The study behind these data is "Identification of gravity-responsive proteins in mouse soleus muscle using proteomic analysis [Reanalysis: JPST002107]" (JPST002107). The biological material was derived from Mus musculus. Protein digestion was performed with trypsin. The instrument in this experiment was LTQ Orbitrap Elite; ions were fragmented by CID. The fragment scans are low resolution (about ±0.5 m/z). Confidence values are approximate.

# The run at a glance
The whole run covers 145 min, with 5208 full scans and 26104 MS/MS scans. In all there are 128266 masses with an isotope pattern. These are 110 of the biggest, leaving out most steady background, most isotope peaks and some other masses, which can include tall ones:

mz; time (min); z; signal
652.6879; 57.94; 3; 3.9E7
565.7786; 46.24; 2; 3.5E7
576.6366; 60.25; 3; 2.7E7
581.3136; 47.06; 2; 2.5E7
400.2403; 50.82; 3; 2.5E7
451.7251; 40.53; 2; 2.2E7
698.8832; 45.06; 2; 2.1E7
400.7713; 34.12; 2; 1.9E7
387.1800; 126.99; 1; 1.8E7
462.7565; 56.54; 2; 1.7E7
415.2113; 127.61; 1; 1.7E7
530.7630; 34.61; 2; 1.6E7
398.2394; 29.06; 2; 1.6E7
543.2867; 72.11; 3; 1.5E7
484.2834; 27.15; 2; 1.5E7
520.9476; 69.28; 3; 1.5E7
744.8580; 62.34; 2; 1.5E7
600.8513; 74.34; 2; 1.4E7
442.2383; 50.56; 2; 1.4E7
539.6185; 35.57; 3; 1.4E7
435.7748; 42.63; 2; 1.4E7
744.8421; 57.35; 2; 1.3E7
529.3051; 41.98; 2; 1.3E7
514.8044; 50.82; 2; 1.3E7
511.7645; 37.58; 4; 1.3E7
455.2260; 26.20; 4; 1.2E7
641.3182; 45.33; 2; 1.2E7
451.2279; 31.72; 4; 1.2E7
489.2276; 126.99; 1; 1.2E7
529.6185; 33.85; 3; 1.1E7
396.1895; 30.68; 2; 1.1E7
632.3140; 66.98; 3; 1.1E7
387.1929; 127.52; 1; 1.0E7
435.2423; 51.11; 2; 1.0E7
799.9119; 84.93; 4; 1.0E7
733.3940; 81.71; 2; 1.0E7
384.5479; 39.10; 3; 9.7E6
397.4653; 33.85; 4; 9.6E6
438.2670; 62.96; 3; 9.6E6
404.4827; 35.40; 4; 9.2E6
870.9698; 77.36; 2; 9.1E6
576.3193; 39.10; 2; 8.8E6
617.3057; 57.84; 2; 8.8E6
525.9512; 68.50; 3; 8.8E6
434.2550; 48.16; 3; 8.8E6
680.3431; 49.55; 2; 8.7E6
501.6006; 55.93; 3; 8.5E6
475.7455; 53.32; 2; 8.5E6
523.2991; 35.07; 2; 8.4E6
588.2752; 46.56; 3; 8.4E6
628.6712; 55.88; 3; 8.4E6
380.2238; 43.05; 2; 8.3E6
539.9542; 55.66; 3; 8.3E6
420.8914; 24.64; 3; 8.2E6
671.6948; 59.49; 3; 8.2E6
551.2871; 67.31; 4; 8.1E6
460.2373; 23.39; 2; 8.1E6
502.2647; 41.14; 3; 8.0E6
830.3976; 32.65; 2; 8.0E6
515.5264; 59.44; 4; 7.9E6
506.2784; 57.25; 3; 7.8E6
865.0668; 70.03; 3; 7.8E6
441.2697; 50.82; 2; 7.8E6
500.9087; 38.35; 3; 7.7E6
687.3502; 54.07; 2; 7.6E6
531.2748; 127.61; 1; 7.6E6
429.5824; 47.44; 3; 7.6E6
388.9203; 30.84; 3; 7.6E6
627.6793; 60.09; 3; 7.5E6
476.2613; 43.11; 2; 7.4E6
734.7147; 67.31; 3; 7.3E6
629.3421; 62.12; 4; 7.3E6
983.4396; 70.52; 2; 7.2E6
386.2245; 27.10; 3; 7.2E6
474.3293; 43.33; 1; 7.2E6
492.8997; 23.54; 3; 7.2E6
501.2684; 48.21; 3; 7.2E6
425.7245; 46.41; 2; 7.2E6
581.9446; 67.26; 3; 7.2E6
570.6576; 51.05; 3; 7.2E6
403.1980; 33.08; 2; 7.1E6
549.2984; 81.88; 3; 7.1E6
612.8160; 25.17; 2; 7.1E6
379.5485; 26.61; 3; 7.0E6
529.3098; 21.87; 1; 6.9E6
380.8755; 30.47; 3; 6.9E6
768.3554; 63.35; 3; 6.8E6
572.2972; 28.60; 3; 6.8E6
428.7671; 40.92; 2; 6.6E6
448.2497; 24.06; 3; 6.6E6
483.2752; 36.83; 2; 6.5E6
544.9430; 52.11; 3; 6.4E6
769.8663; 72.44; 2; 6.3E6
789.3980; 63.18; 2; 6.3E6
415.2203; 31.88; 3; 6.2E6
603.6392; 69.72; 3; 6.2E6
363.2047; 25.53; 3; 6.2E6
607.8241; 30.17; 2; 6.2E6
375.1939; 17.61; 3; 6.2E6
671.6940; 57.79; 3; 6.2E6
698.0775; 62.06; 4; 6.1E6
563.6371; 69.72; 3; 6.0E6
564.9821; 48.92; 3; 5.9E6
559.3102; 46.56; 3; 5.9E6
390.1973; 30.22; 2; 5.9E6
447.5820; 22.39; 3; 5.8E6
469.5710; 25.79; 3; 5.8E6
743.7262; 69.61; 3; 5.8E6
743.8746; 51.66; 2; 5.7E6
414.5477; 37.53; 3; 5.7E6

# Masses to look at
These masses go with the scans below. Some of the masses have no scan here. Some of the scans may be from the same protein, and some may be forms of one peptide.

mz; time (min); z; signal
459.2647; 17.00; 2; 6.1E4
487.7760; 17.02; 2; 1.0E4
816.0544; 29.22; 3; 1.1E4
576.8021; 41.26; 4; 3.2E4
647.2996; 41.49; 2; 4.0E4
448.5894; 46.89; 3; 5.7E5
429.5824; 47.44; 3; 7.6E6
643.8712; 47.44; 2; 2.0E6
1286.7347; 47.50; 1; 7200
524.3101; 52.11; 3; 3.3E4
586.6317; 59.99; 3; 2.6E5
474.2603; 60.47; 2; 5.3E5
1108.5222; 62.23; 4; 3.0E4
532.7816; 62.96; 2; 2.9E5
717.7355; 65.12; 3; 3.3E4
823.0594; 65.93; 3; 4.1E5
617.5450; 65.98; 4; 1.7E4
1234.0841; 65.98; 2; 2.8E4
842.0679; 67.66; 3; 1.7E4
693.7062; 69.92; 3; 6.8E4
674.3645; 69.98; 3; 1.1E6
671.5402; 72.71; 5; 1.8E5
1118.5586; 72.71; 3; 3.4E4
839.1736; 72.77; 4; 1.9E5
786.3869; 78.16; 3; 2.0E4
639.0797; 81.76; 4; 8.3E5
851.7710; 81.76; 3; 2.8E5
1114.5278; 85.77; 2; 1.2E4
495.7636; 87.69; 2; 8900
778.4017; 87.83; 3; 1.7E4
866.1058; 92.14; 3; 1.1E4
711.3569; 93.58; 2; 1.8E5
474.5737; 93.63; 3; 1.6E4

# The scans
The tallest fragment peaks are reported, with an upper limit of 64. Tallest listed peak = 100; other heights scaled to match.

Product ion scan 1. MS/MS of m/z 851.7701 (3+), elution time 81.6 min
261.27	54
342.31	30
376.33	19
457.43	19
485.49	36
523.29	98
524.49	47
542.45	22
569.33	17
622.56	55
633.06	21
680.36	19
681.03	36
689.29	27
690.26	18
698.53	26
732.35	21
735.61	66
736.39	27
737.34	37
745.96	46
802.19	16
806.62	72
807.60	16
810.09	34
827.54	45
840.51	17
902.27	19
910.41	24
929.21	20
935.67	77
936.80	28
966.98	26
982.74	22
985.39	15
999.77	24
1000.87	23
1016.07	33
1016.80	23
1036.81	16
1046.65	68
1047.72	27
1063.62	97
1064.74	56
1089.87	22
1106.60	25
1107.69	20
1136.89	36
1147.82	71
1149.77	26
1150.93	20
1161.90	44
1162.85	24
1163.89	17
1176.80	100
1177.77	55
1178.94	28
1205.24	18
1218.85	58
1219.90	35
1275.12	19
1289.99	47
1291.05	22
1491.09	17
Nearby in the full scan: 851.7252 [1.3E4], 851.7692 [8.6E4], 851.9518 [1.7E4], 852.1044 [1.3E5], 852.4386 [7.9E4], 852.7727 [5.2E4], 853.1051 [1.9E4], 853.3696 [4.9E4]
Peak assignments: 261.27 y2+ +NK | 376.33 y3+ +D | 523.29 y4+ +F | 622.56 y5+ +V | 735.61 y6+ +L | 806.62 y7+ +A | 935.67 y8+ +E | 1063.62 y9+ +Q | 1176.80 y10+ +I | 1289.99 y11+ +L | 985.39 y17++ | 1106.60 y19++ +DK | 342.31 b3+ +NNI | 457.43 b4+ +D | 698.53 b6+ +KL | 827.54 b7+ +E | 999.77 b9+ +GD | 1136.89 b10+ +H | 633.06 b11++ +Q | 1491.09 b13+ +LI | 745.96 b13++ | 810.09 b14++ +Q | 910.41 b16++ +EA | 966.98 b17++ +L | 1016.07 b18++ +V | 1089.87 b19++ +F | 982.74 b9-NH3+ | 807.60 y7+ isotope | 936.80 y8+ isotope | 1064.74 y9+ isotope | 1177.77 y10+ isotope | 1291.05 y11+ isotope
Shortlist: {"NNIDKLEGDHQLIQEALVFDNK": "99%"}

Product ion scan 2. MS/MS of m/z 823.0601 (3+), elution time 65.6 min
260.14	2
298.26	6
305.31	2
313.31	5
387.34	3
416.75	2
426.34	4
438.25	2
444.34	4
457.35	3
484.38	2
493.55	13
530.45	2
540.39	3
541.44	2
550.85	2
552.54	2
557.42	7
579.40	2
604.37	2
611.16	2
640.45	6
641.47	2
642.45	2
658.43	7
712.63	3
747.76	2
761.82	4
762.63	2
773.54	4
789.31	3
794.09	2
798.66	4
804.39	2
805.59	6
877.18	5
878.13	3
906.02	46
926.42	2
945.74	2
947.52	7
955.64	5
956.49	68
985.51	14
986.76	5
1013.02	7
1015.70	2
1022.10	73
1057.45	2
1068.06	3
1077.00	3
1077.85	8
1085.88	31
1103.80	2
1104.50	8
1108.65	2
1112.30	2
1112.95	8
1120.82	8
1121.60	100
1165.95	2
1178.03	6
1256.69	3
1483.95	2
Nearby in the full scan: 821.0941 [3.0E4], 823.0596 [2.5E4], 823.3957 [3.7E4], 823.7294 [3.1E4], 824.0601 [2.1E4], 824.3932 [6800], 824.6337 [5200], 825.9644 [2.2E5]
Peak assignments: 444.34 y3+ +LRR | 773.54 y6+ +EEA | 387.34 y6++ | 985.51 y8+ +PD | 493.55 y8++ | 761.82 y12++ | 877.18 y14++ +TE | 1085.88 y18++ | 298.26 b3+ +ILA | 557.42 b5+ +QM | 658.43 b6+ +T | 1108.65 b10+ | 313.31 y2-H2O+ | 540.39 b5-NH3+ | 640.45 b6-H2O+
Shortlist: {"ILAQMTGTEYMQDPDEEALRR": "99%"}

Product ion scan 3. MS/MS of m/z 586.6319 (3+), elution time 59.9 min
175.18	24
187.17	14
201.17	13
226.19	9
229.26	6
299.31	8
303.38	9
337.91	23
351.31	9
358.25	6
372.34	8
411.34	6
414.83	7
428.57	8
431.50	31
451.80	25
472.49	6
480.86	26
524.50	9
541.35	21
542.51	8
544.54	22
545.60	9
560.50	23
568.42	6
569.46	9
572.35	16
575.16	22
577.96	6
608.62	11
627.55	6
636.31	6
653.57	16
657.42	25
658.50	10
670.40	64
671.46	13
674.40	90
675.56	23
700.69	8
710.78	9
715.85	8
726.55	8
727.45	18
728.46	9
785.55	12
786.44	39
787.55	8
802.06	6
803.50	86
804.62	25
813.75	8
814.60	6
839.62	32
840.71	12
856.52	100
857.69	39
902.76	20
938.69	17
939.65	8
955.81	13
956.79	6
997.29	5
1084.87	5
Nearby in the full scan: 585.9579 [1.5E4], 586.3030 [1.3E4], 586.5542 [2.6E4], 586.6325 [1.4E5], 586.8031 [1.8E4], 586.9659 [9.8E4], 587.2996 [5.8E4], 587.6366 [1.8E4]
Peak assignments: 175.18 y1+ +R | 303.38 y2+ +K | 431.50 y3+ +Q | 560.50 y4+ +E | 674.40 y5+ +N | 337.91 y5++ | 803.50 y6+ +E | 451.80 y7++ +V | 299.31 b2+ +[+43.0058]-VR | 541.35 b4+ +EL | 670.40 b5+ +E | 727.45 b6+ +G | 856.52 b7+ +E | 786.44 y6-NH3+ | 411.34 b3-NH3+ | 542.51 b4+ isotope | 671.46 b5+ isotope | 675.56 y5+ isotope | 787.55 y6-NH3+ isotope | 804.62 y6+ isotope | 857.69 b7+ isotope
Shortlist: {"[+43.0058]-VRELEGEVENEQKR": "90%"}

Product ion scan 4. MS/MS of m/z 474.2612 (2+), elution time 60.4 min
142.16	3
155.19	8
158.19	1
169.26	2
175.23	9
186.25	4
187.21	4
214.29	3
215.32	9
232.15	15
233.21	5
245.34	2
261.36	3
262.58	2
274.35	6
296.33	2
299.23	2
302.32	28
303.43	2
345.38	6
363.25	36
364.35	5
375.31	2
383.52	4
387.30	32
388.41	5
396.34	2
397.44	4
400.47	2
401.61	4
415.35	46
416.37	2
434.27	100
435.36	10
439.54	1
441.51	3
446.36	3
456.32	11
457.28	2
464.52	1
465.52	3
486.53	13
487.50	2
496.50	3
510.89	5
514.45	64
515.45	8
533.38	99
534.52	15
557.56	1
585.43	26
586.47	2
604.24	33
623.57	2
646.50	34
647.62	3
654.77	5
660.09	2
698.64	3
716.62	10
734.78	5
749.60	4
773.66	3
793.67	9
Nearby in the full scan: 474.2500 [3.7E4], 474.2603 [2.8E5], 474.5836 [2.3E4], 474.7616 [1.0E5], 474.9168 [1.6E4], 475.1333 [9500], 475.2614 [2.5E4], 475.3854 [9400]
Peak assignments: 175.23 y1+ +R | 232.15 y2+ +G | 363.25 y3+ +M | 434.27 y4+ +A | 533.38 y5+ +V | 646.50 y6+ +L | 793.67 y7+ +F | 155.19 b2+ +GP | 302.32 b3+ +F | 415.35 b4+ +L | 514.45 b5+ +V | 585.43 b6+ +A | 716.62 b7+ +M | 214.29 y2-H2O+ | 274.35 a3+ | 364.35 y3+ isotope | 416.37 b4+ isotope | 435.36 y4+ isotope | 515.45 b5+ isotope | 534.52 y5+ isotope | 586.47 b6+ isotope | 647.62 y6+ isotope
Shortlist: {"GPFLVAMGR": "99%"}

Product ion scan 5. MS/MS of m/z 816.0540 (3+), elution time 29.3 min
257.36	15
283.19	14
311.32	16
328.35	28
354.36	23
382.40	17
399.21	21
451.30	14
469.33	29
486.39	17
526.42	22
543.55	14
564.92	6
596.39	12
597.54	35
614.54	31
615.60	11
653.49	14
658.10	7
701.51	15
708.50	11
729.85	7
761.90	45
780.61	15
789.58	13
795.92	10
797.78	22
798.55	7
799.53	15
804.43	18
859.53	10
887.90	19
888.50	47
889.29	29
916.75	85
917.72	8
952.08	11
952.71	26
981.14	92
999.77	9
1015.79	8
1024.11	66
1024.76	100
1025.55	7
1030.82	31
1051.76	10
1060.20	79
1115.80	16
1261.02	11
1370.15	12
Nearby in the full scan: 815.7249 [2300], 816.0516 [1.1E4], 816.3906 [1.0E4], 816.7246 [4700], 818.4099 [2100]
Peak assignments: no assignments
Shortlist: unknown

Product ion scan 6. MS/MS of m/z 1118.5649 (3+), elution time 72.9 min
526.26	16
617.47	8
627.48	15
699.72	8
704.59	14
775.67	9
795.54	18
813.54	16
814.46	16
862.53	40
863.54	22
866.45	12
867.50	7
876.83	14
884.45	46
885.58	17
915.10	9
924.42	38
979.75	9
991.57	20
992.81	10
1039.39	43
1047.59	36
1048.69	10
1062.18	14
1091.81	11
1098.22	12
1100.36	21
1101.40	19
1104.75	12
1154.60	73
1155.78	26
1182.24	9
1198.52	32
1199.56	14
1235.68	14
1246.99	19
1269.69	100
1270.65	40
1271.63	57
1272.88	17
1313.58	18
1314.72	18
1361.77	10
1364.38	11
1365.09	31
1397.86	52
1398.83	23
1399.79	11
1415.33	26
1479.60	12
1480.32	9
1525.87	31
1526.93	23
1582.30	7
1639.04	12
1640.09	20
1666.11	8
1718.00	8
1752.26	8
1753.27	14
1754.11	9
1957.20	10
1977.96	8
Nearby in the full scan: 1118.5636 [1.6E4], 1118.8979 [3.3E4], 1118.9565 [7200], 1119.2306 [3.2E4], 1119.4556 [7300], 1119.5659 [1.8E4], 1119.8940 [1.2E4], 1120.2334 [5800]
Peak assignments: 617.47 y5+ | 704.59 y6+ +S | 862.53 y8+ +SA | 991.57 y9+ +E | 1154.60 y10+ +Y | 1269.69 y11+ +D | 1397.86 y12+ +K | 699.72 y12++ | 1525.87 y13+ +Q | 1639.04 y14+ +L | 876.83 y15++ +L | 1235.68 y21++ | 1271.63 y22++ +A | 1364.38 y23++ +W | 1479.60 y25++ +ET | 526.26 b5+ | 627.48 b6+ +T | 813.54 b7+ +W | 884.45 b8+ +A | 1047.59 b9+ +Y | 1361.77 b12+ +GKE | 915.10 b16++ | 1957.20 b17+ +Q | 1182.24 b20++ +KDY | 1246.99 b21++ +E | 866.45 b8-H2O+ | 1091.81 b19-H2O++ | 863.54 y8+ isotope | 885.58 b8+ isotope | 1048.69 b9+ isotope | 1155.78 y10+ isotope | 1270.65 y11+ isotope | 1398.83 y12+ isotope | 1526.93 y13+ isotope
Shortlist: {"ASTHETWAYGKEQILLQKDYESASLTEVR": "99%"}

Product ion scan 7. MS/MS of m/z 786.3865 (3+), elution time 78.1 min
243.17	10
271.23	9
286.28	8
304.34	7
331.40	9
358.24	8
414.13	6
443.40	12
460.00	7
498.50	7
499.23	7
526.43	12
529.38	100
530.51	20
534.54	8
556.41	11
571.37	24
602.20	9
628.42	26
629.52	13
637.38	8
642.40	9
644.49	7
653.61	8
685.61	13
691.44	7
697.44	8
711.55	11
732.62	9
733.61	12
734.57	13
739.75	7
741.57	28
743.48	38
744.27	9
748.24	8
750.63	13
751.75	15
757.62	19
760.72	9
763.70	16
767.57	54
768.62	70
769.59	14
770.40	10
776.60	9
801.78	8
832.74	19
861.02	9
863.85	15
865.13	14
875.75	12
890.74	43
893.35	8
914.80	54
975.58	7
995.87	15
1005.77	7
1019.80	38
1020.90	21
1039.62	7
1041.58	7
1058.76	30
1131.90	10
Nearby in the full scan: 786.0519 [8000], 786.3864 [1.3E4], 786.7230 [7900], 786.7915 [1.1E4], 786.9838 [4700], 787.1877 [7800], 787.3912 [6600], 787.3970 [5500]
Peak assignments: 529.38 y5+ | 628.42 y6+ +V | 743.48 y7+ +D | 890.74 y8+ +F | 1019.80 y9+ +E | 763.70 y13++ | 733.61 b6+ | 832.74 b7+ +V | 995.87 b8+ +Y | 498.50 b8++ | 734.57 b12++ | 530.51 y5+ isotope | 629.52 y6+ isotope | 1020.90 y9+ isotope
Shortlist: {"KTQPYDVYDQ[+0.9840]VEFDVPIGSR": "40%", "KTQPYDVYDQVEFDVPIGSR via the M+1 peak": "40%", "another sequence or form": "20%"}

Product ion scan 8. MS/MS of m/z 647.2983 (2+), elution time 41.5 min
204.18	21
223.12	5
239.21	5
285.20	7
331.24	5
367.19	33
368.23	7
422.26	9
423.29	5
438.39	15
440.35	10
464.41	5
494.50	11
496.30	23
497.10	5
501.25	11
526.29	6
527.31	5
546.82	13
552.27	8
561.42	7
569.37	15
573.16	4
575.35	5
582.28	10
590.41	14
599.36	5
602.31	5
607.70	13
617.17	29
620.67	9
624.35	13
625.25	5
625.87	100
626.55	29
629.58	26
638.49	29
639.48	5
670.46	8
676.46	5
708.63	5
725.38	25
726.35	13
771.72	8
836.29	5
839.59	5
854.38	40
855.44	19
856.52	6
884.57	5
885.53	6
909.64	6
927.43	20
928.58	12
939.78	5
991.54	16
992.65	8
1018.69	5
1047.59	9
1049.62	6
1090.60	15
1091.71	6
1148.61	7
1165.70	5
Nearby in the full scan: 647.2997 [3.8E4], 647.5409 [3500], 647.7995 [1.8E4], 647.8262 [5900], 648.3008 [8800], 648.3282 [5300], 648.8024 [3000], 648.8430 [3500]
Peak assignments: 204.18 y2+ +GK | 367.19 y3+ +Y | 438.39 y4+ +A | 624.35 y5+ +W | 725.38 y6+ +T | 854.38 y7+ +E | 991.54 y8+ +H | 496.30 y8++ | 546.82 y9++ +T | 590.41 y10++ +S | 440.35 b4+ | 569.37 b5+ +E | 670.46 b6+ +T | 927.43 b8+ +WA | 1090.60 b9+ +Y | 836.29 y7-H2O+ | 285.20 b3-H2O+ | 422.26 b4-H2O+ | 638.49 prec-H2O++ | 368.23 y3+ isotope | 625.25 y5+ isotope | 726.35 y6+ isotope | 855.44 y7+ isotope | 928.58 b8+ isotope | 992.65 y8+ isotope | 1091.71 b9+ isotope
Shortlist: {"[+43.0058]-ASTHETWAYGK": "90%"}

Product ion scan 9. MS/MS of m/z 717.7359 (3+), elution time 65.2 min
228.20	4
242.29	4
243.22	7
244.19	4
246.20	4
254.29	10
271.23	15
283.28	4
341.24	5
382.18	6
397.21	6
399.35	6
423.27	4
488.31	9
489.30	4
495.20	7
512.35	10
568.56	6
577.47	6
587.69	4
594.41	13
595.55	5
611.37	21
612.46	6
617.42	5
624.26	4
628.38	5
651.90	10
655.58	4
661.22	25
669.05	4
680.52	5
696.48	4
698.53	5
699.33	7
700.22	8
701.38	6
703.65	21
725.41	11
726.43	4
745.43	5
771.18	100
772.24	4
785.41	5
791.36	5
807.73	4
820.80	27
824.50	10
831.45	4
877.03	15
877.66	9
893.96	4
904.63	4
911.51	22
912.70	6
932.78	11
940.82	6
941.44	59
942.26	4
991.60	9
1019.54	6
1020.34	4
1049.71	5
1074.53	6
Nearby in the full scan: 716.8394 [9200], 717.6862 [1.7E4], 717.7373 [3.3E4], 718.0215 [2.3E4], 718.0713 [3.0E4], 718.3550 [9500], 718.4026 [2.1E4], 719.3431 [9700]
Peak assignments: 246.20 y2+ +AR | 488.31 y4+ +EL | 617.42 y5+ +E | 745.43 y6+ +Q | 771.18 y13++ | 820.80 y14++ +V | 877.03 y15++ +L | 941.44 y16++ +Q | 271.23 b2+ +[+43.0058]-VK | 399.35 b3+ +Q | 512.35 b4+ +L | 611.37 b5+ +V | 807.73 b7+ +PV | 228.20 y2-H2O+ | 341.24 y3-H2O+ | 254.29 b2-NH3+ | 594.41 b5-NH3+ | 243.22 a2+ | 489.30 y4+ isotope | 595.55 b5-NH3+ isotope | 612.46 b5+ isotope
Shortlist: {"[+43.0058]-VKQLVPVRDQSLQEELAR": "75%", "VK[+43.0058]QLVPVRDQSLQEELAR": "10%"}
The fragments leave the site open.

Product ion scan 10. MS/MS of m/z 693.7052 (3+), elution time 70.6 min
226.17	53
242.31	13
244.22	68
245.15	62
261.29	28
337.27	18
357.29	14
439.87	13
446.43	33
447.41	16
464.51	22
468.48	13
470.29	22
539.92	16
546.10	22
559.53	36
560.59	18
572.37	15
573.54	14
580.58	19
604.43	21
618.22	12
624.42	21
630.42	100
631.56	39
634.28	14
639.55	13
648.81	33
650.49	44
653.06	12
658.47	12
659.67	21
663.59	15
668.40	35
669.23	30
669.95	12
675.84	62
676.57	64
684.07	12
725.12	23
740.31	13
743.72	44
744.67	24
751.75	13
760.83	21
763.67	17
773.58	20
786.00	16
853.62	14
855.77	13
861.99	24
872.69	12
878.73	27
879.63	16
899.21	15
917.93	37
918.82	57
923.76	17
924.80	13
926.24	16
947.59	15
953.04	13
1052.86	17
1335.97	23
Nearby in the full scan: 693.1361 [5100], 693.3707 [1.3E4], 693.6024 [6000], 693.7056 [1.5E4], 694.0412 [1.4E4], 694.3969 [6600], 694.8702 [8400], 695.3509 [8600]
Peak assignments: 261.29 y3+ +GGK | 447.41 y4+ +K[+58.0055] | 631.56 y6+ +AL | 744.67 y7+ +L | 872.69 y8+ +Q | 861.99 y15++ | 926.24 y16++ +Q | 357.29 b3+ +DLQ | 650.49 b5+ +HR | 763.67 b6+ +L | 878.73 b7+ +D | 539.92 b9++ +EA | 604.43 b10++ +E | 668.40 b11++ +Q | 725.12 b12++ +L | 760.83 b13++ +A | 751.75 b13-H2O++ | 439.87 b7++ or y12+++ | 879.63 b7+ isotope
Shortlist: {"DLQHRLDEAEQLALK[+58.0055]GGK": "35%", "DLQHRLDEAEQIALK[+58.0055]GGK": "35%", "another sequence or form": "30%"}
Mass alone cannot separate the I and L versions.

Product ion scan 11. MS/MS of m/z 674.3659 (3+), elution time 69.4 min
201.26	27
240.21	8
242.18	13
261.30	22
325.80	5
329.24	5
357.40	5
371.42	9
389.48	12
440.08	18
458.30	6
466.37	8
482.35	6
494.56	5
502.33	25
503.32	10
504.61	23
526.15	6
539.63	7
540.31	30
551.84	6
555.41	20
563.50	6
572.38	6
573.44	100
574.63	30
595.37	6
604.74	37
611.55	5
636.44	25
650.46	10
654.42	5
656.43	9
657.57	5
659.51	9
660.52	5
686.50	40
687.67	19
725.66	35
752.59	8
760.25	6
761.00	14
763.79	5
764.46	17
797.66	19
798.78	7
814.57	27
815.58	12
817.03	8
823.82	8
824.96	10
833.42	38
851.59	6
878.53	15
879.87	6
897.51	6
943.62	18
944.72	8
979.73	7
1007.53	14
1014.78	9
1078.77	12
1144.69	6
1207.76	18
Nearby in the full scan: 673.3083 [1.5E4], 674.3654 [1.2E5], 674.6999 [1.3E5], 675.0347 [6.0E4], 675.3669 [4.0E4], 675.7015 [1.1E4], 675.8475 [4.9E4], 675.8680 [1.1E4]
Peak assignments: 261.30 y3+ +GGK | 502.33 y5+ +LK | 573.44 y6+ +A | 686.50 y7+ +L | 814.57 y8+ +Q | 943.62 y9+ +E | 1014.78 y10+ +A | 572.38 y11++ +E | 764.46 y14++ +RLD | 833.42 y15++ +H | 636.44 y17+++ +LQ | 650.46 b5+ | 325.80 b5++ | 878.53 b7+ +LD | 1007.53 b8+ +E | 1207.76 b10+ +AE | 604.74 b10++ | 817.03 b14++ | 555.41 y6-H2O+ | 563.50 y11-H2O++ | 595.37 b10-H2O++ | 659.51 b11-H2O++ | 201.26 a2+ | 329.24 a3+ | 440.08 b7++ or b11-H2O+++ | 503.32 y5+ isotope | 574.63 y6+ isotope | 687.67 y7+ isotope | 815.58 y8+ isotope
Shortlist: {"DLQHRLDEAEQLALKGGK": "50%", "DLQHRLDEAEQIALKGGK": "50%"}
Mass alone cannot separate the I and L versions.

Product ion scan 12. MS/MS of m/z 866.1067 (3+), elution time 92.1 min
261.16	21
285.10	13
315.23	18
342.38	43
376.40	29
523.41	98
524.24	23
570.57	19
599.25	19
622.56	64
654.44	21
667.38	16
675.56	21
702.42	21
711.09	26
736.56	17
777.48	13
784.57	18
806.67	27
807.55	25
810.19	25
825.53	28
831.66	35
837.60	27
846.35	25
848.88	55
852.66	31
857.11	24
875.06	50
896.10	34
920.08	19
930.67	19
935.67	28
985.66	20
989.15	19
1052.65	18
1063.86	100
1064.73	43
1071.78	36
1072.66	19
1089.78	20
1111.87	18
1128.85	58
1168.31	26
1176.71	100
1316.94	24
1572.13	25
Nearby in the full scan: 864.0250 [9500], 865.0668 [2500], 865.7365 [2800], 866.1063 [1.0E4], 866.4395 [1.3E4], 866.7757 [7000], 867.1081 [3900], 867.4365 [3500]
Relative to scan 1, the neutral mass is about 43.01 Da heavier. Shared peaks include scan 1's y3+, y4+, y5+, y7+, y8+, y9+ and y10+. Moved by the same mass, divided by the ion's charge: that scan's b11++ to 654.44, b14++ to 831.66.
Peak assignments: 376.40 y3+ +DNK | 523.41 y4+ +F | 622.56 y5+ +V | 806.67 y7+ +AL | 935.67 y8+ +E | 1063.86 y9+ +Q | 1176.71 y10+ +I | 654.44 b11++ | 711.09 b12++ +L | 831.66 b14++ +IQ | 896.10 b15++ +E | 852.66 b7-H2O+ | 524.24 y4+ isotope | 1064.73 y9+ isotope
Shortlist: {"[+43.0058]-NNIDKLEGDHQLIQEALVFDNK": "55%", "NNIDK[+43.0058]LEGDHQLIQEALVFDNK": "25%", "another sequence or form": "20%"}
The fragments leave the site open.

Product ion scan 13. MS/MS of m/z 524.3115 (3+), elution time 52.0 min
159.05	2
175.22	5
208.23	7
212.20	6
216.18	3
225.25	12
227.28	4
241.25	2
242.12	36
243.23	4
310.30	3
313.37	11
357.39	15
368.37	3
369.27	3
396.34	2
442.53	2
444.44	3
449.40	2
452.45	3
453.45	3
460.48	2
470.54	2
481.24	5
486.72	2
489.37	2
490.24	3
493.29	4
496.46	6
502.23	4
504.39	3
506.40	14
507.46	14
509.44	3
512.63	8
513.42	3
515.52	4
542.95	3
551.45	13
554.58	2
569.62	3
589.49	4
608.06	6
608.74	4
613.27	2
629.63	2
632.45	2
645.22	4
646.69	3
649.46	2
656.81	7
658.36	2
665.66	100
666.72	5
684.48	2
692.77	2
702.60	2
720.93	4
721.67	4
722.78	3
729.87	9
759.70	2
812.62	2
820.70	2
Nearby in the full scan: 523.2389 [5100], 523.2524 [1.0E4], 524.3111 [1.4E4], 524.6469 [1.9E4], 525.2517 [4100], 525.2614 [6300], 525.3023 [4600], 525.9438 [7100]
Peak assignments: 551.45 y9++ | 608.06 y10++ +L | 665.66 y11++ +D | 729.87 y12++ +Q | 242.12 b2+ +LQ | 357.39 b3+ +D | 684.48 b6+ +LVD | 225.25 b2-NH3+
Shortlist: {"LQDLVDKLQSK[+57.0215]VK": "45%", "LQDLVDK[+57.0215]LQSKVK": "20%", "another sequence or form": "35%"}
The fragments leave the site open.

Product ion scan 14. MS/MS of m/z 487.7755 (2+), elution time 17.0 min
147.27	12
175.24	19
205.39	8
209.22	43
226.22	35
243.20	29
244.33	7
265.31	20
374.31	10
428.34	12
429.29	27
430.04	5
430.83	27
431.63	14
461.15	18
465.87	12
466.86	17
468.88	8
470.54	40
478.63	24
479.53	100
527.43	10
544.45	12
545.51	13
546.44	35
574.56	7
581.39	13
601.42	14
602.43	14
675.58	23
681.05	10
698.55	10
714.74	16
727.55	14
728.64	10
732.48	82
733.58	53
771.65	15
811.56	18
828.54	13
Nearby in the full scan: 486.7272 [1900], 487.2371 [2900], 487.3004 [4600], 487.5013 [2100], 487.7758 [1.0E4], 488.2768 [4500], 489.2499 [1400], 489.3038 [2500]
Peak assignments: 147.27 y1+ +K | 546.44 y4+ +DK[+57.0215]V | 732.48 y5+ +W | 430.83 y6++ +K | 243.20 b2+ +NK | 429.29 b3+ +W | 544.45 b4+ +D | 828.54 b6+ +K[+57.0215]V | 226.22 b2-NH3+ | 811.56 b6-NH3+
Shortlist: {"NKWDK[+57.0215]VK": "50%", "NKWD[+57.0215]KVK": "20%", "another sequence or form": "30%"}
The fragments leave the site open.

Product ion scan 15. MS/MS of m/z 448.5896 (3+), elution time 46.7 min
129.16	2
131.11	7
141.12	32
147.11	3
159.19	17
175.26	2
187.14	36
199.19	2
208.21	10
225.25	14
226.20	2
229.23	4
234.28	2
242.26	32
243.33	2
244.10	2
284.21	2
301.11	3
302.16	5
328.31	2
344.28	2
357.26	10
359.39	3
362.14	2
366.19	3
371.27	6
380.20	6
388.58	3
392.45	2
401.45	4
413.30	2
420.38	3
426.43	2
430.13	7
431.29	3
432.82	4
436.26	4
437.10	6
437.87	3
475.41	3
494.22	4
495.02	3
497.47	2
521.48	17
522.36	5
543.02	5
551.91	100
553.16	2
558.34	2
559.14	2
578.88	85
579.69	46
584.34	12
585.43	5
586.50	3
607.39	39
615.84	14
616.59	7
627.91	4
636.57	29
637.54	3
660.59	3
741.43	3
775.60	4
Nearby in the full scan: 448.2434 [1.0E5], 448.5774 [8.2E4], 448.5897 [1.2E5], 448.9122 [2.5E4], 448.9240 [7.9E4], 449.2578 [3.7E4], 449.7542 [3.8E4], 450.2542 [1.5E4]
Peak assignments: 147.11 y1+ +K | 234.28 y2+ +S | 475.41 y4+ +LQ | 551.91 y9++ | 615.84 y10++ +Q | 242.26 b2+ +LQ | 357.26 b3+ +D | 741.43 b6+ +LVD[+57.0215] | 225.25 b2-NH3+
Shortlist: {"LQDLVD[+57.0215]KLQSK": "85%", "another sequence or form": "15%"}

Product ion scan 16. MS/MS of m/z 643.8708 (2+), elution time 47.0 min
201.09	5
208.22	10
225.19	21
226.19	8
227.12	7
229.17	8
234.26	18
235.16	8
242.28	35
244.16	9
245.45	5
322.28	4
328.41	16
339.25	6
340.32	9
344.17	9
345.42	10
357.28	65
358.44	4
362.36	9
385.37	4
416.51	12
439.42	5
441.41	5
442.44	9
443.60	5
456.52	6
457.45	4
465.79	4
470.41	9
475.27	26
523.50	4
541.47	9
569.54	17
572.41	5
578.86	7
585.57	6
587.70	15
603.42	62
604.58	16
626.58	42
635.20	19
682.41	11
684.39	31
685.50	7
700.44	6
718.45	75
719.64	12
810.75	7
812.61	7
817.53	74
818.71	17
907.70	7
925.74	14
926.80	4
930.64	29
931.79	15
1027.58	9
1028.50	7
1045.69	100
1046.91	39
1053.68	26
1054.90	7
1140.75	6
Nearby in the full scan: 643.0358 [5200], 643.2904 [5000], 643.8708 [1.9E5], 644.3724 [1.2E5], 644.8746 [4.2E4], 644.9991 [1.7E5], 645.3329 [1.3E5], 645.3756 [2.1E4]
Against scan 15, this peptide measures about 57.02 Da lighter. The peaks in common include that scan's b2+, b3+, y2+ and y4+. Moved by the same mass, divided by the ion's charge: scan 15's b6+ to 684.39, y9++ to 523.50, y10++ to 587.70.
Peak assignments: 234.26 y2+ +SK | 362.36 y3+ +Q | 475.27 y4+ +L | 603.42 y5+ +K | 718.45 y6+ +D | 817.53 y7+ +V | 930.64 y8+ +L | 465.79 y8++ | 1045.69 y9+ +D | 523.50 y9++ | 587.70 y10++ +Q | 242.28 b2+ +LQ | 357.28 b3+ +D | 470.41 b4+ +L | 569.54 b5+ +V | 684.39 b6+ +D | 812.61 b7+ +K | 925.74 b8+ +L | 1053.68 b9+ +Q | 1140.75 b10+ +S | 585.57 y5-H2O+ | 700.44 y6-H2O+ | 1027.58 y9-H2O+ | 225.19 b2-NH3+ | 339.25 b3-H2O+ | 340.32 b3-NH3+ | 907.70 b8-H2O+ | 442.44 a4+ | 635.20 prec-H2O++ | 358.44 b3+ isotope | 604.58 y5+ isotope | 685.50 b6+ isotope | 719.64 y6+ isotope | 818.71 y7+ isotope | 926.80 b8+ isotope | 931.79 y8+ isotope | 1028.50 y9-H2O+ isotope
Shortlist: {"LQDLVDKLQSK": "99%"}

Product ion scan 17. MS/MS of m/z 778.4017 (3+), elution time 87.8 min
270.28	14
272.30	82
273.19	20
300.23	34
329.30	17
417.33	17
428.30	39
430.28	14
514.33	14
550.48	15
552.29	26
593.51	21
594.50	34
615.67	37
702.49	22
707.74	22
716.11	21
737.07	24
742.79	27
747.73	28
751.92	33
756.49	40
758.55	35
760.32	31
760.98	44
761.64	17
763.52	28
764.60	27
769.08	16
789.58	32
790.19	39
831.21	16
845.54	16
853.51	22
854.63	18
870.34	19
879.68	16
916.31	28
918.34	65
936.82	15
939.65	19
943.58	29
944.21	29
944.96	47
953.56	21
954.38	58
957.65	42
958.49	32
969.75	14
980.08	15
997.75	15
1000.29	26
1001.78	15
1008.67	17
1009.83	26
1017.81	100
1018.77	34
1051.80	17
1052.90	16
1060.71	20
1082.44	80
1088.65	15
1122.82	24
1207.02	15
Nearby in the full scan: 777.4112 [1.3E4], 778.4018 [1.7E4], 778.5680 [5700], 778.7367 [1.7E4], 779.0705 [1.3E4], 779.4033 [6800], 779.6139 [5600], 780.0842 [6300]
Peak assignments: 550.48 y8++ | 760.98 y11++ +YEE | 789.58 y12++ +G | 853.51 y13++ +K | 918.34 y14++ +E | 953.56 y15++ +A | 1017.81 y16++ +Q | 1082.44 y17++ +E | 300.23 b2+ +[+57.0215]-LE | 428.30 b3+ +Q | 756.49 b6+ +AEK | 758.55 b12-H2O++ | 272.30 a2+
Shortlist: {"[+57.0215]-LEQAEKGYEEWLLNEIRR": "70%", "another sequence or form": "30%"}

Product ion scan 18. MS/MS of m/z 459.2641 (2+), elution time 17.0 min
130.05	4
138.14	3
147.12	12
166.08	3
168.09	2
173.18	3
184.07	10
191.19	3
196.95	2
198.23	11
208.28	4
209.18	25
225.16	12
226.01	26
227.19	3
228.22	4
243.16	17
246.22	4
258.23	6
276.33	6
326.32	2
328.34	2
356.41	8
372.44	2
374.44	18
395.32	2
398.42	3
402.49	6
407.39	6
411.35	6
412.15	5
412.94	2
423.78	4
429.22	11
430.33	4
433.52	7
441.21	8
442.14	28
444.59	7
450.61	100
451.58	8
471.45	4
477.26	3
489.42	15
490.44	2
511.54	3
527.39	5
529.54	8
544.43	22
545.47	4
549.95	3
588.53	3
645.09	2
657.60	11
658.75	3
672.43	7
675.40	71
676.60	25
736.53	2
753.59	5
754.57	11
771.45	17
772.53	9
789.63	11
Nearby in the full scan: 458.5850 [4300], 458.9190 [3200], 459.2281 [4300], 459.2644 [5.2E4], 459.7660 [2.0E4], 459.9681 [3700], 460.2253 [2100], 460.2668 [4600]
Peak assignments: 147.12 y1+ +K | 246.22 y2+ +V | 374.44 y3+ +K | 489.42 y4+ +D | 675.40 y5+ +W | 243.16 b2+ +NK | 429.22 b3+ +W | 672.43 b5+ +DK | 771.45 b6+ +V | 228.22 y2-H2O+ | 225.16 b2-H2O+ | 226.01 b2-NH3+ | 450.61 prec-H2O++ | 430.33 b3+ isotope | 490.44 y4+ isotope | 676.60 y5+ isotope | 772.53 b6+ isotope
Shortlist: {"NKWDKVK": "98%"}

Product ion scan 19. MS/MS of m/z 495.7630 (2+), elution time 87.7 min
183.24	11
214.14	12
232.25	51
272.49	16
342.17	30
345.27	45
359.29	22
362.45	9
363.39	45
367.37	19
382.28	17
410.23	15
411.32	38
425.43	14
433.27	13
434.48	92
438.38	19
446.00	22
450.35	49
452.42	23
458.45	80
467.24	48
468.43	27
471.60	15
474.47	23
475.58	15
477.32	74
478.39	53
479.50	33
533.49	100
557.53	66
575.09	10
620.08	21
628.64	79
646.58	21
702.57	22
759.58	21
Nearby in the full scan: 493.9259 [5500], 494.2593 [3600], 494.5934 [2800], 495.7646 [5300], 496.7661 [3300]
Relative to scan 4, the neutral mass is about 43.00 Da heavier. Shared peaks include that scan's y2+, y3+, y4+, y5+ and y6+. Shifted by that mass: scan 4's b3+ to 345.27, b4+ to 458.45, b5+ to 557.53, b6+ to 628.64, b7+ to 759.58.
Peak assignments: 232.25 y2+ +GR | 363.39 y3+ +M | 434.48 y4+ +A | 533.49 y5+ +V | 646.58 y6+ +L | 446.00 y8++ +PF | 345.27 b3+ +[+43.0058]-GPF | 458.45 b4+ +L | 557.53 b5+ +V | 628.64 b6+ +A | 759.58 b7+ +M
Shortlist: {"[+43.0058]-GPFLVAMGR": "90%"}

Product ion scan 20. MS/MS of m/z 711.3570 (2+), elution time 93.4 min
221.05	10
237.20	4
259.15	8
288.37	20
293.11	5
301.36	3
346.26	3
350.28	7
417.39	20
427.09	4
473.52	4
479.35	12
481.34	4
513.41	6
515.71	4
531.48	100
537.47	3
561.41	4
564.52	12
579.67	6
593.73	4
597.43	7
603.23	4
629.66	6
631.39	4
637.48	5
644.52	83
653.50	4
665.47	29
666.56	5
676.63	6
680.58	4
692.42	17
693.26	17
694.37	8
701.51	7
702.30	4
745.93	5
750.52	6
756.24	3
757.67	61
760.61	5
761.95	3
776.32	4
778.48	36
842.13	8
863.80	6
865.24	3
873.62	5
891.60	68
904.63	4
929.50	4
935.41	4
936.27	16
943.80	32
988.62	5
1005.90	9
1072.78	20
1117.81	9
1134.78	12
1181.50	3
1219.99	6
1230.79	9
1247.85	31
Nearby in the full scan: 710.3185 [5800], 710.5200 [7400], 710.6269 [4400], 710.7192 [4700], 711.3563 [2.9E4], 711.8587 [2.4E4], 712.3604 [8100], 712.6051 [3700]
Peak assignments: 288.37 y2+ +IR | 417.39 y3+ +E | 531.48 y4+ +N | 644.52 y5+ +L | 757.67 y6+ +L | 943.80 y7+ +W | 1072.78 y8+ +E | 350.28 b3+ +GYE | 479.35 b4+ +E | 665.47 b5+ +W | 778.48 b6+ +L | 891.60 b7+ +L | 1134.78 b9+ +NE | 1247.85 b10+ +I | 513.41 y4-H2O+ | 760.61 b6-H2O+ | 873.62 b7-H2O+ | 988.62 b8-NH3+ | 1117.81 b9-NH3+ | 1230.79 b10-NH3+ | 637.48 a5+ | 750.52 a6+ | 666.56 b5+ isotope
Shortlist: {"GYEEWLLNEIR": "99%"}

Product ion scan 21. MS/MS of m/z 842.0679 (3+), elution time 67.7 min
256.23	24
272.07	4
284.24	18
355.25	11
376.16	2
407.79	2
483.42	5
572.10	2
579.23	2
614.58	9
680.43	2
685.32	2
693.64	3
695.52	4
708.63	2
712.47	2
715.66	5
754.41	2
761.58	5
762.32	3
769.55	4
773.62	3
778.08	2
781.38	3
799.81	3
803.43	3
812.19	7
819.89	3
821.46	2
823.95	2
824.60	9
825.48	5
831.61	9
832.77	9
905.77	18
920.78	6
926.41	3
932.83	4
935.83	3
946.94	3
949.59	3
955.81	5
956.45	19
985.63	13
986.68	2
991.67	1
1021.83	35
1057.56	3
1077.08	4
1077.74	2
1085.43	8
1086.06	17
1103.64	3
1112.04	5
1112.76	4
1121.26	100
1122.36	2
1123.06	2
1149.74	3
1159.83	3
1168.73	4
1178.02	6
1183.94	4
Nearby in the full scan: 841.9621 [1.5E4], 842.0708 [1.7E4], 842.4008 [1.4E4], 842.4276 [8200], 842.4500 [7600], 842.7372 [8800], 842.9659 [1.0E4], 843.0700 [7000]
Compared with scan 2, the neutral mass is about 57.02 Da heavier. The peaks in common include that scan's y6+, y8+ and y18++. Moved by the same mass, divided by the ion's charge: that scan's b3+ to 355.25, b5+ to 614.58, b6+ to 715.66, y14++ to 905.77 (y15++ here).
Peak assignments: 773.62 y6+ | 985.63 y8+ +PD | 680.43 y11++ +MQD | 905.77 y15++ | 1021.83 y17++ +MT | 1085.43 y18++ +Q | 1121.26 y19++ +A | 284.24 b2+ +[+57.0215]-IL | 355.25 b3+ +A | 483.42 b4+ +Q | 614.58 b5+ +M | 715.66 b6+ +T | 256.23 a2+ | 986.68 y8+ isotope
Shortlist: {"[+57.0215]-ILAQMTGTEYMQDPDEEALRR": "85%", "another sequence or form": "15%"}

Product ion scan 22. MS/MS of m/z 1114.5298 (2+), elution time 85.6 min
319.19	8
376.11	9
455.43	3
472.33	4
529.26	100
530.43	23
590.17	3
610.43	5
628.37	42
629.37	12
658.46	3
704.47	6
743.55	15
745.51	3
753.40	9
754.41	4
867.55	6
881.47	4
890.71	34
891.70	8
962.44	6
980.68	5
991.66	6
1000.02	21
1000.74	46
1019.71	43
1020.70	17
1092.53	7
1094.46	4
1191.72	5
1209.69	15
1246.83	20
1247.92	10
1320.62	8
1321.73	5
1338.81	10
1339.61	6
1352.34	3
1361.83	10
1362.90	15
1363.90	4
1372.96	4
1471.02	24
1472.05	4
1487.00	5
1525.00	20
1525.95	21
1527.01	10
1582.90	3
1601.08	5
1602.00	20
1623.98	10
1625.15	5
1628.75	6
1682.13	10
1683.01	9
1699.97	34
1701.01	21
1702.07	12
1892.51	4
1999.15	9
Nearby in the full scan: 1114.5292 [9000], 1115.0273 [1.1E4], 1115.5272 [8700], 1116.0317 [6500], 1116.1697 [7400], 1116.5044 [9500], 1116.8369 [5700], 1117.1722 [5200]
Peak assignments: 319.19 y3+ +GSR | 628.37 y6+ +VPI | 743.55 y7+ +D | 890.71 y8+ +F | 1019.71 y9+ +E | 1246.83 y11+ +QV | 1361.83 y12+ +D | 1525.00 y13+ +Y | 1623.98 y14+ +V | 1999.15 y17+ +PYD | 1000.02 y17++ | 704.47 b6+ | 867.55 b7+ +Y | 1209.69 b10+ +DQV | 1338.81 b11+ +E | 1699.97 b14+ +FDV | 610.43 y6-H2O+ | 472.33 b4-H2O+ | 1092.53 b9-H2O+ | 1191.72 b10-H2O+ | 1320.62 b11-H2O+ | 1582.90 b13-H2O+ | 629.37 y6+ isotope | 891.70 y8+ isotope | 1020.70 y9+ isotope | 1247.92 y11+ isotope | 1339.61 b11+ isotope | 1525.95 y13+ isotope | 1625.15 y14+ isotope | 1701.01 b14+ isotope
Shortlist: {"TQPYDVYDQVEFDVPIGSR": "99%"}

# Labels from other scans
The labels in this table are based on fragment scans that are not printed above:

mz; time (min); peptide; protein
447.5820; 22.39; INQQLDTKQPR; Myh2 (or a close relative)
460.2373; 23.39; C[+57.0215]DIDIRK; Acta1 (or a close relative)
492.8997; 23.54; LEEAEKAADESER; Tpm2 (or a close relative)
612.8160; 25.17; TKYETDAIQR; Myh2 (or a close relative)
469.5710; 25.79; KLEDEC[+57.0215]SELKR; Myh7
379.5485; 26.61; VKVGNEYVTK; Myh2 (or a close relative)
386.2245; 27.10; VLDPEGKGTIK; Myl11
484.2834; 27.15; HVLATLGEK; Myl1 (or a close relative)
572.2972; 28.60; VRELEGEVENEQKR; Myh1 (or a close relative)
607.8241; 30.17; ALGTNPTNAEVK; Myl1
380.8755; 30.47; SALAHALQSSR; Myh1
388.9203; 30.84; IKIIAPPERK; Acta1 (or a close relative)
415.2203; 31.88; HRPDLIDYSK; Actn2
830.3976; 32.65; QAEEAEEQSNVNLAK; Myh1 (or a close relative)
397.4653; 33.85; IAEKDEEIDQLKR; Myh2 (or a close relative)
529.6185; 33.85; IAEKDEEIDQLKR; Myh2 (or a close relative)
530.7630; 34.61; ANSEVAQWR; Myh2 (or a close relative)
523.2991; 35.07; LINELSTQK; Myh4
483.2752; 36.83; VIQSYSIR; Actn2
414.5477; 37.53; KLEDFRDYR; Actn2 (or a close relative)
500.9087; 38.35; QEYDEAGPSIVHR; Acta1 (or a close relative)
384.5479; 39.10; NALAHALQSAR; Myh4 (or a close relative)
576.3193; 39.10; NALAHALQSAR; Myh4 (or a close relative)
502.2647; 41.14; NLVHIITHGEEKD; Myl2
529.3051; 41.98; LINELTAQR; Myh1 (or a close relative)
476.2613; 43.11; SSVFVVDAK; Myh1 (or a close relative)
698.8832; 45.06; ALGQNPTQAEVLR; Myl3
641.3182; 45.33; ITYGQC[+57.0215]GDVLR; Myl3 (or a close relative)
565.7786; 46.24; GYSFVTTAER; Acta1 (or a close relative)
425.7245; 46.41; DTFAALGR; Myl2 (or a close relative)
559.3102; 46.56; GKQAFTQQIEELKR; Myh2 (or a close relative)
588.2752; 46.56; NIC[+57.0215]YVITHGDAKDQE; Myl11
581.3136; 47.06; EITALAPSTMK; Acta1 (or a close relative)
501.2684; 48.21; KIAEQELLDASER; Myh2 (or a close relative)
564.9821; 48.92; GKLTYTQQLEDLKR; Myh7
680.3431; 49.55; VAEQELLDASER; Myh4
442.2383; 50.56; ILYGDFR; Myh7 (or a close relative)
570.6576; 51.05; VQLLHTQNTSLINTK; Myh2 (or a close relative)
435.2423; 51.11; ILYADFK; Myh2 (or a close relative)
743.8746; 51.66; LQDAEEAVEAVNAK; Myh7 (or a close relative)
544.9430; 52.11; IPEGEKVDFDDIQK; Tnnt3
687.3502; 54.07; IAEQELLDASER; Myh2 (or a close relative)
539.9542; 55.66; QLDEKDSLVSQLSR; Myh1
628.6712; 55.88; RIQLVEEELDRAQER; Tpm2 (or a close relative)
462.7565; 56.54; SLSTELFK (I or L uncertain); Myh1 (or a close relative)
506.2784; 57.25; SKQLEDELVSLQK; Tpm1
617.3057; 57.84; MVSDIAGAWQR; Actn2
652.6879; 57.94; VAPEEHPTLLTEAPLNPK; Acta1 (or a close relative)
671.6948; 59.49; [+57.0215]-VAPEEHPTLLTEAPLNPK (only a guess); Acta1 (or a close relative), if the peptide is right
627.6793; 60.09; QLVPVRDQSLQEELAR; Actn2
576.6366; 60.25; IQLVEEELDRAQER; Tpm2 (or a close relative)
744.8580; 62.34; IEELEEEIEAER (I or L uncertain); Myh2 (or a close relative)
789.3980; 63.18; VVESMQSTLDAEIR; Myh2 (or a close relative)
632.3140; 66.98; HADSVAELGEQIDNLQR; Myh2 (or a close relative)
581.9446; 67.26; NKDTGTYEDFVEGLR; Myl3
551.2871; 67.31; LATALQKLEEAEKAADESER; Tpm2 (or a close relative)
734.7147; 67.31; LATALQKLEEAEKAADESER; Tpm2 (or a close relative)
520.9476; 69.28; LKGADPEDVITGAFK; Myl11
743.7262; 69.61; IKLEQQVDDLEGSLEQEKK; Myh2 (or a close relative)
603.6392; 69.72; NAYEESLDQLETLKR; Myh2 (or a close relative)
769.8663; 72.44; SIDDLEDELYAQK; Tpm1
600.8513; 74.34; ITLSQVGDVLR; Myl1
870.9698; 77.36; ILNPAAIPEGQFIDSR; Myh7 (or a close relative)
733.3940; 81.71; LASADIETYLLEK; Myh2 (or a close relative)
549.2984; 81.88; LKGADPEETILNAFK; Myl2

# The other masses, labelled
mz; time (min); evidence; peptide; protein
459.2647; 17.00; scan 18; NKWDKVK; Actn2
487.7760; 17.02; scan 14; NKWDK[+57.0215]VK (uncertain); Actn2, if the peptide is right
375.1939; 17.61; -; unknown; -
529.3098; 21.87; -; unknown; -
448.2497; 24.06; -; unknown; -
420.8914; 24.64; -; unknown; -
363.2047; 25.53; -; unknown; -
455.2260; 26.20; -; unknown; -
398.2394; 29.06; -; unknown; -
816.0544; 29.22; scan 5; unknown; -
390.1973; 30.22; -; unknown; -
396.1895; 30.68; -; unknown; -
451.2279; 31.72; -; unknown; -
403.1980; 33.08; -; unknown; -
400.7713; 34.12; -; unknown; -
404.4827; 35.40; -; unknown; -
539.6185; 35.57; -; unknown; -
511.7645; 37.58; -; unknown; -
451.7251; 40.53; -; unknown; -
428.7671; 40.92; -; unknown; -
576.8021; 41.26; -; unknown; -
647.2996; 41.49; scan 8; [+43.0058]-ASTHETWAYGK; Actn2
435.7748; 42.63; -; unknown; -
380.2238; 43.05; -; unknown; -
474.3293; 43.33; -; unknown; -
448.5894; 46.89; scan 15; LQDLVD[+57.0215]KLQSK; Myh1
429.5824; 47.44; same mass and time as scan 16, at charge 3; LQDLVDKLQSK; Myh1
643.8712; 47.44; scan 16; LQDLVDKLQSK; Myh1
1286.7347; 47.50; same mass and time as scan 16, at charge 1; LQDLVDKLQSK; Myh1
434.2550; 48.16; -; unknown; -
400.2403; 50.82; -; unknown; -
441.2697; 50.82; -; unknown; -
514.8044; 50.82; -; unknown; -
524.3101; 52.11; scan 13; LQDLVDKLQSK[+57.0215]VK (only a guess); Myh1, if the peptide is right
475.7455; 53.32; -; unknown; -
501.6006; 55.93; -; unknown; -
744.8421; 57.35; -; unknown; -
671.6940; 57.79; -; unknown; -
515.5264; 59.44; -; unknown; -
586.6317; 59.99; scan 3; [+43.0058]-VRELEGEVENEQKR; Myh1 (or a close relative)
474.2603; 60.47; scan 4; GPFLVAMGR; Ldb3
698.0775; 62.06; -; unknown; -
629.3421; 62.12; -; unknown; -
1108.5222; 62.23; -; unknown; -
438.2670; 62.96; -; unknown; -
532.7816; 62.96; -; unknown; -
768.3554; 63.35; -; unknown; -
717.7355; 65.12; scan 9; [+43.0058]-VKQLVPVRDQSLQEELAR (site uncertain); Actn2
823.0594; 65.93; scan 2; ILAQMTGTEYMQDPDEEALRR; Ldb3
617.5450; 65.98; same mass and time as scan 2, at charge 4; ILAQMTGTEYMQDPDEEALRR; Ldb3
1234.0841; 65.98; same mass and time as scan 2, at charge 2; ILAQMTGTEYMQDPDEEALRR; Ldb3
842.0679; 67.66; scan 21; [+57.0215]-ILAQMTGTEYMQDPDEEALRR; Ldb3
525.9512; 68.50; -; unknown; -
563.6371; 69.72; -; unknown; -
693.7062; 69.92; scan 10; DLQHRLDEAEQLALK[+58.0055]GGK (only a guess); Myh1 (or a close relative), if the peptide is right
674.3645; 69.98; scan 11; DLQHRLDEAEQLALKGGK (I or L uncertain); Myh1 (or a close relative)
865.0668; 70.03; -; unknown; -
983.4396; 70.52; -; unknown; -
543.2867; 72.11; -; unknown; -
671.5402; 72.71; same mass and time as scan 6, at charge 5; ASTHETWAYGKEQILLQKDYESASLTEVR; Actn2
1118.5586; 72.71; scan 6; ASTHETWAYGKEQILLQKDYESASLTEVR; Actn2
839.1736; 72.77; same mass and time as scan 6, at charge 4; ASTHETWAYGKEQILLQKDYESASLTEVR; Actn2
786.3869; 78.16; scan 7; KTQPYDVYDQ[+0.9840]VEFDVPIGSR (modification uncertain); Ndufs2
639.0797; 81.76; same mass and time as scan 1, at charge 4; NNIDKLEGDHQLIQEALVFDNK; Actn2
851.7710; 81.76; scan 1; NNIDKLEGDHQLIQEALVFDNK; Actn2
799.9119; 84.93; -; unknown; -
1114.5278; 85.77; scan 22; TQPYDVYDQVEFDVPIGSR; Ndufs2
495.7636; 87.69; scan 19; [+43.0058]-GPFLVAMGR; Ldb3
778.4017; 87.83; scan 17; [+57.0215]-LEQAEKGYEEWLLNEIRR (uncertain); Actn2 (or a close relative), if the peptide is right
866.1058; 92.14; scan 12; [+43.0058]-NNIDKLEGDHQLIQEALVFDNK (site uncertain); Actn2
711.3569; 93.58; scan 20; GYEEWLLNEIR; Actn2 (or a close relative)
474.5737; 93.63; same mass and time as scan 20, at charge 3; GYEEWLLNEIR; Actn2 (or a close relative)
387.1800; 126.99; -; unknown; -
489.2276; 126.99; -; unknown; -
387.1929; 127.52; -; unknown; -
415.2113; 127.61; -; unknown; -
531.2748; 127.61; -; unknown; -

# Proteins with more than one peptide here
- Scans 1, 6, 8, 9, 12, 18 and 20: 6 peptides of Alpha-actinin-2 (Actn2, Q9JI91). These scans cover residues 384-394, 410-438, 609-631 and 690-711 of its 894 residues. 1 of the peptides could also come from a close relative. Scans 14 and 17 may belong here too.
- Scans 2, 4, 19 and 21: 2 peptides of LIM domain-binding protein 3 (Ldb3, Q9JKS4). These scans cover residues 274-294 and 556-564 of its 723 residues.
- Scans 3, 11, 15 and 16: 3 peptides of Myosin-1 (Myh1, Q5SX40). These scans cover residues 1799-1816, 1826-1839 and 1871-1881 of its 1942 residues. 2 of the peptides could also come from a close relative. Scans 10 and 13 may belong here too.
- Scans 7 and 22: 2 peptides of NADH dehydrogenase [ubiquinone] iron-sulfur protein 2, mitochondrial (Ndufs2, Q91WD5). These scans cover residues 304-323 of its 463 residues.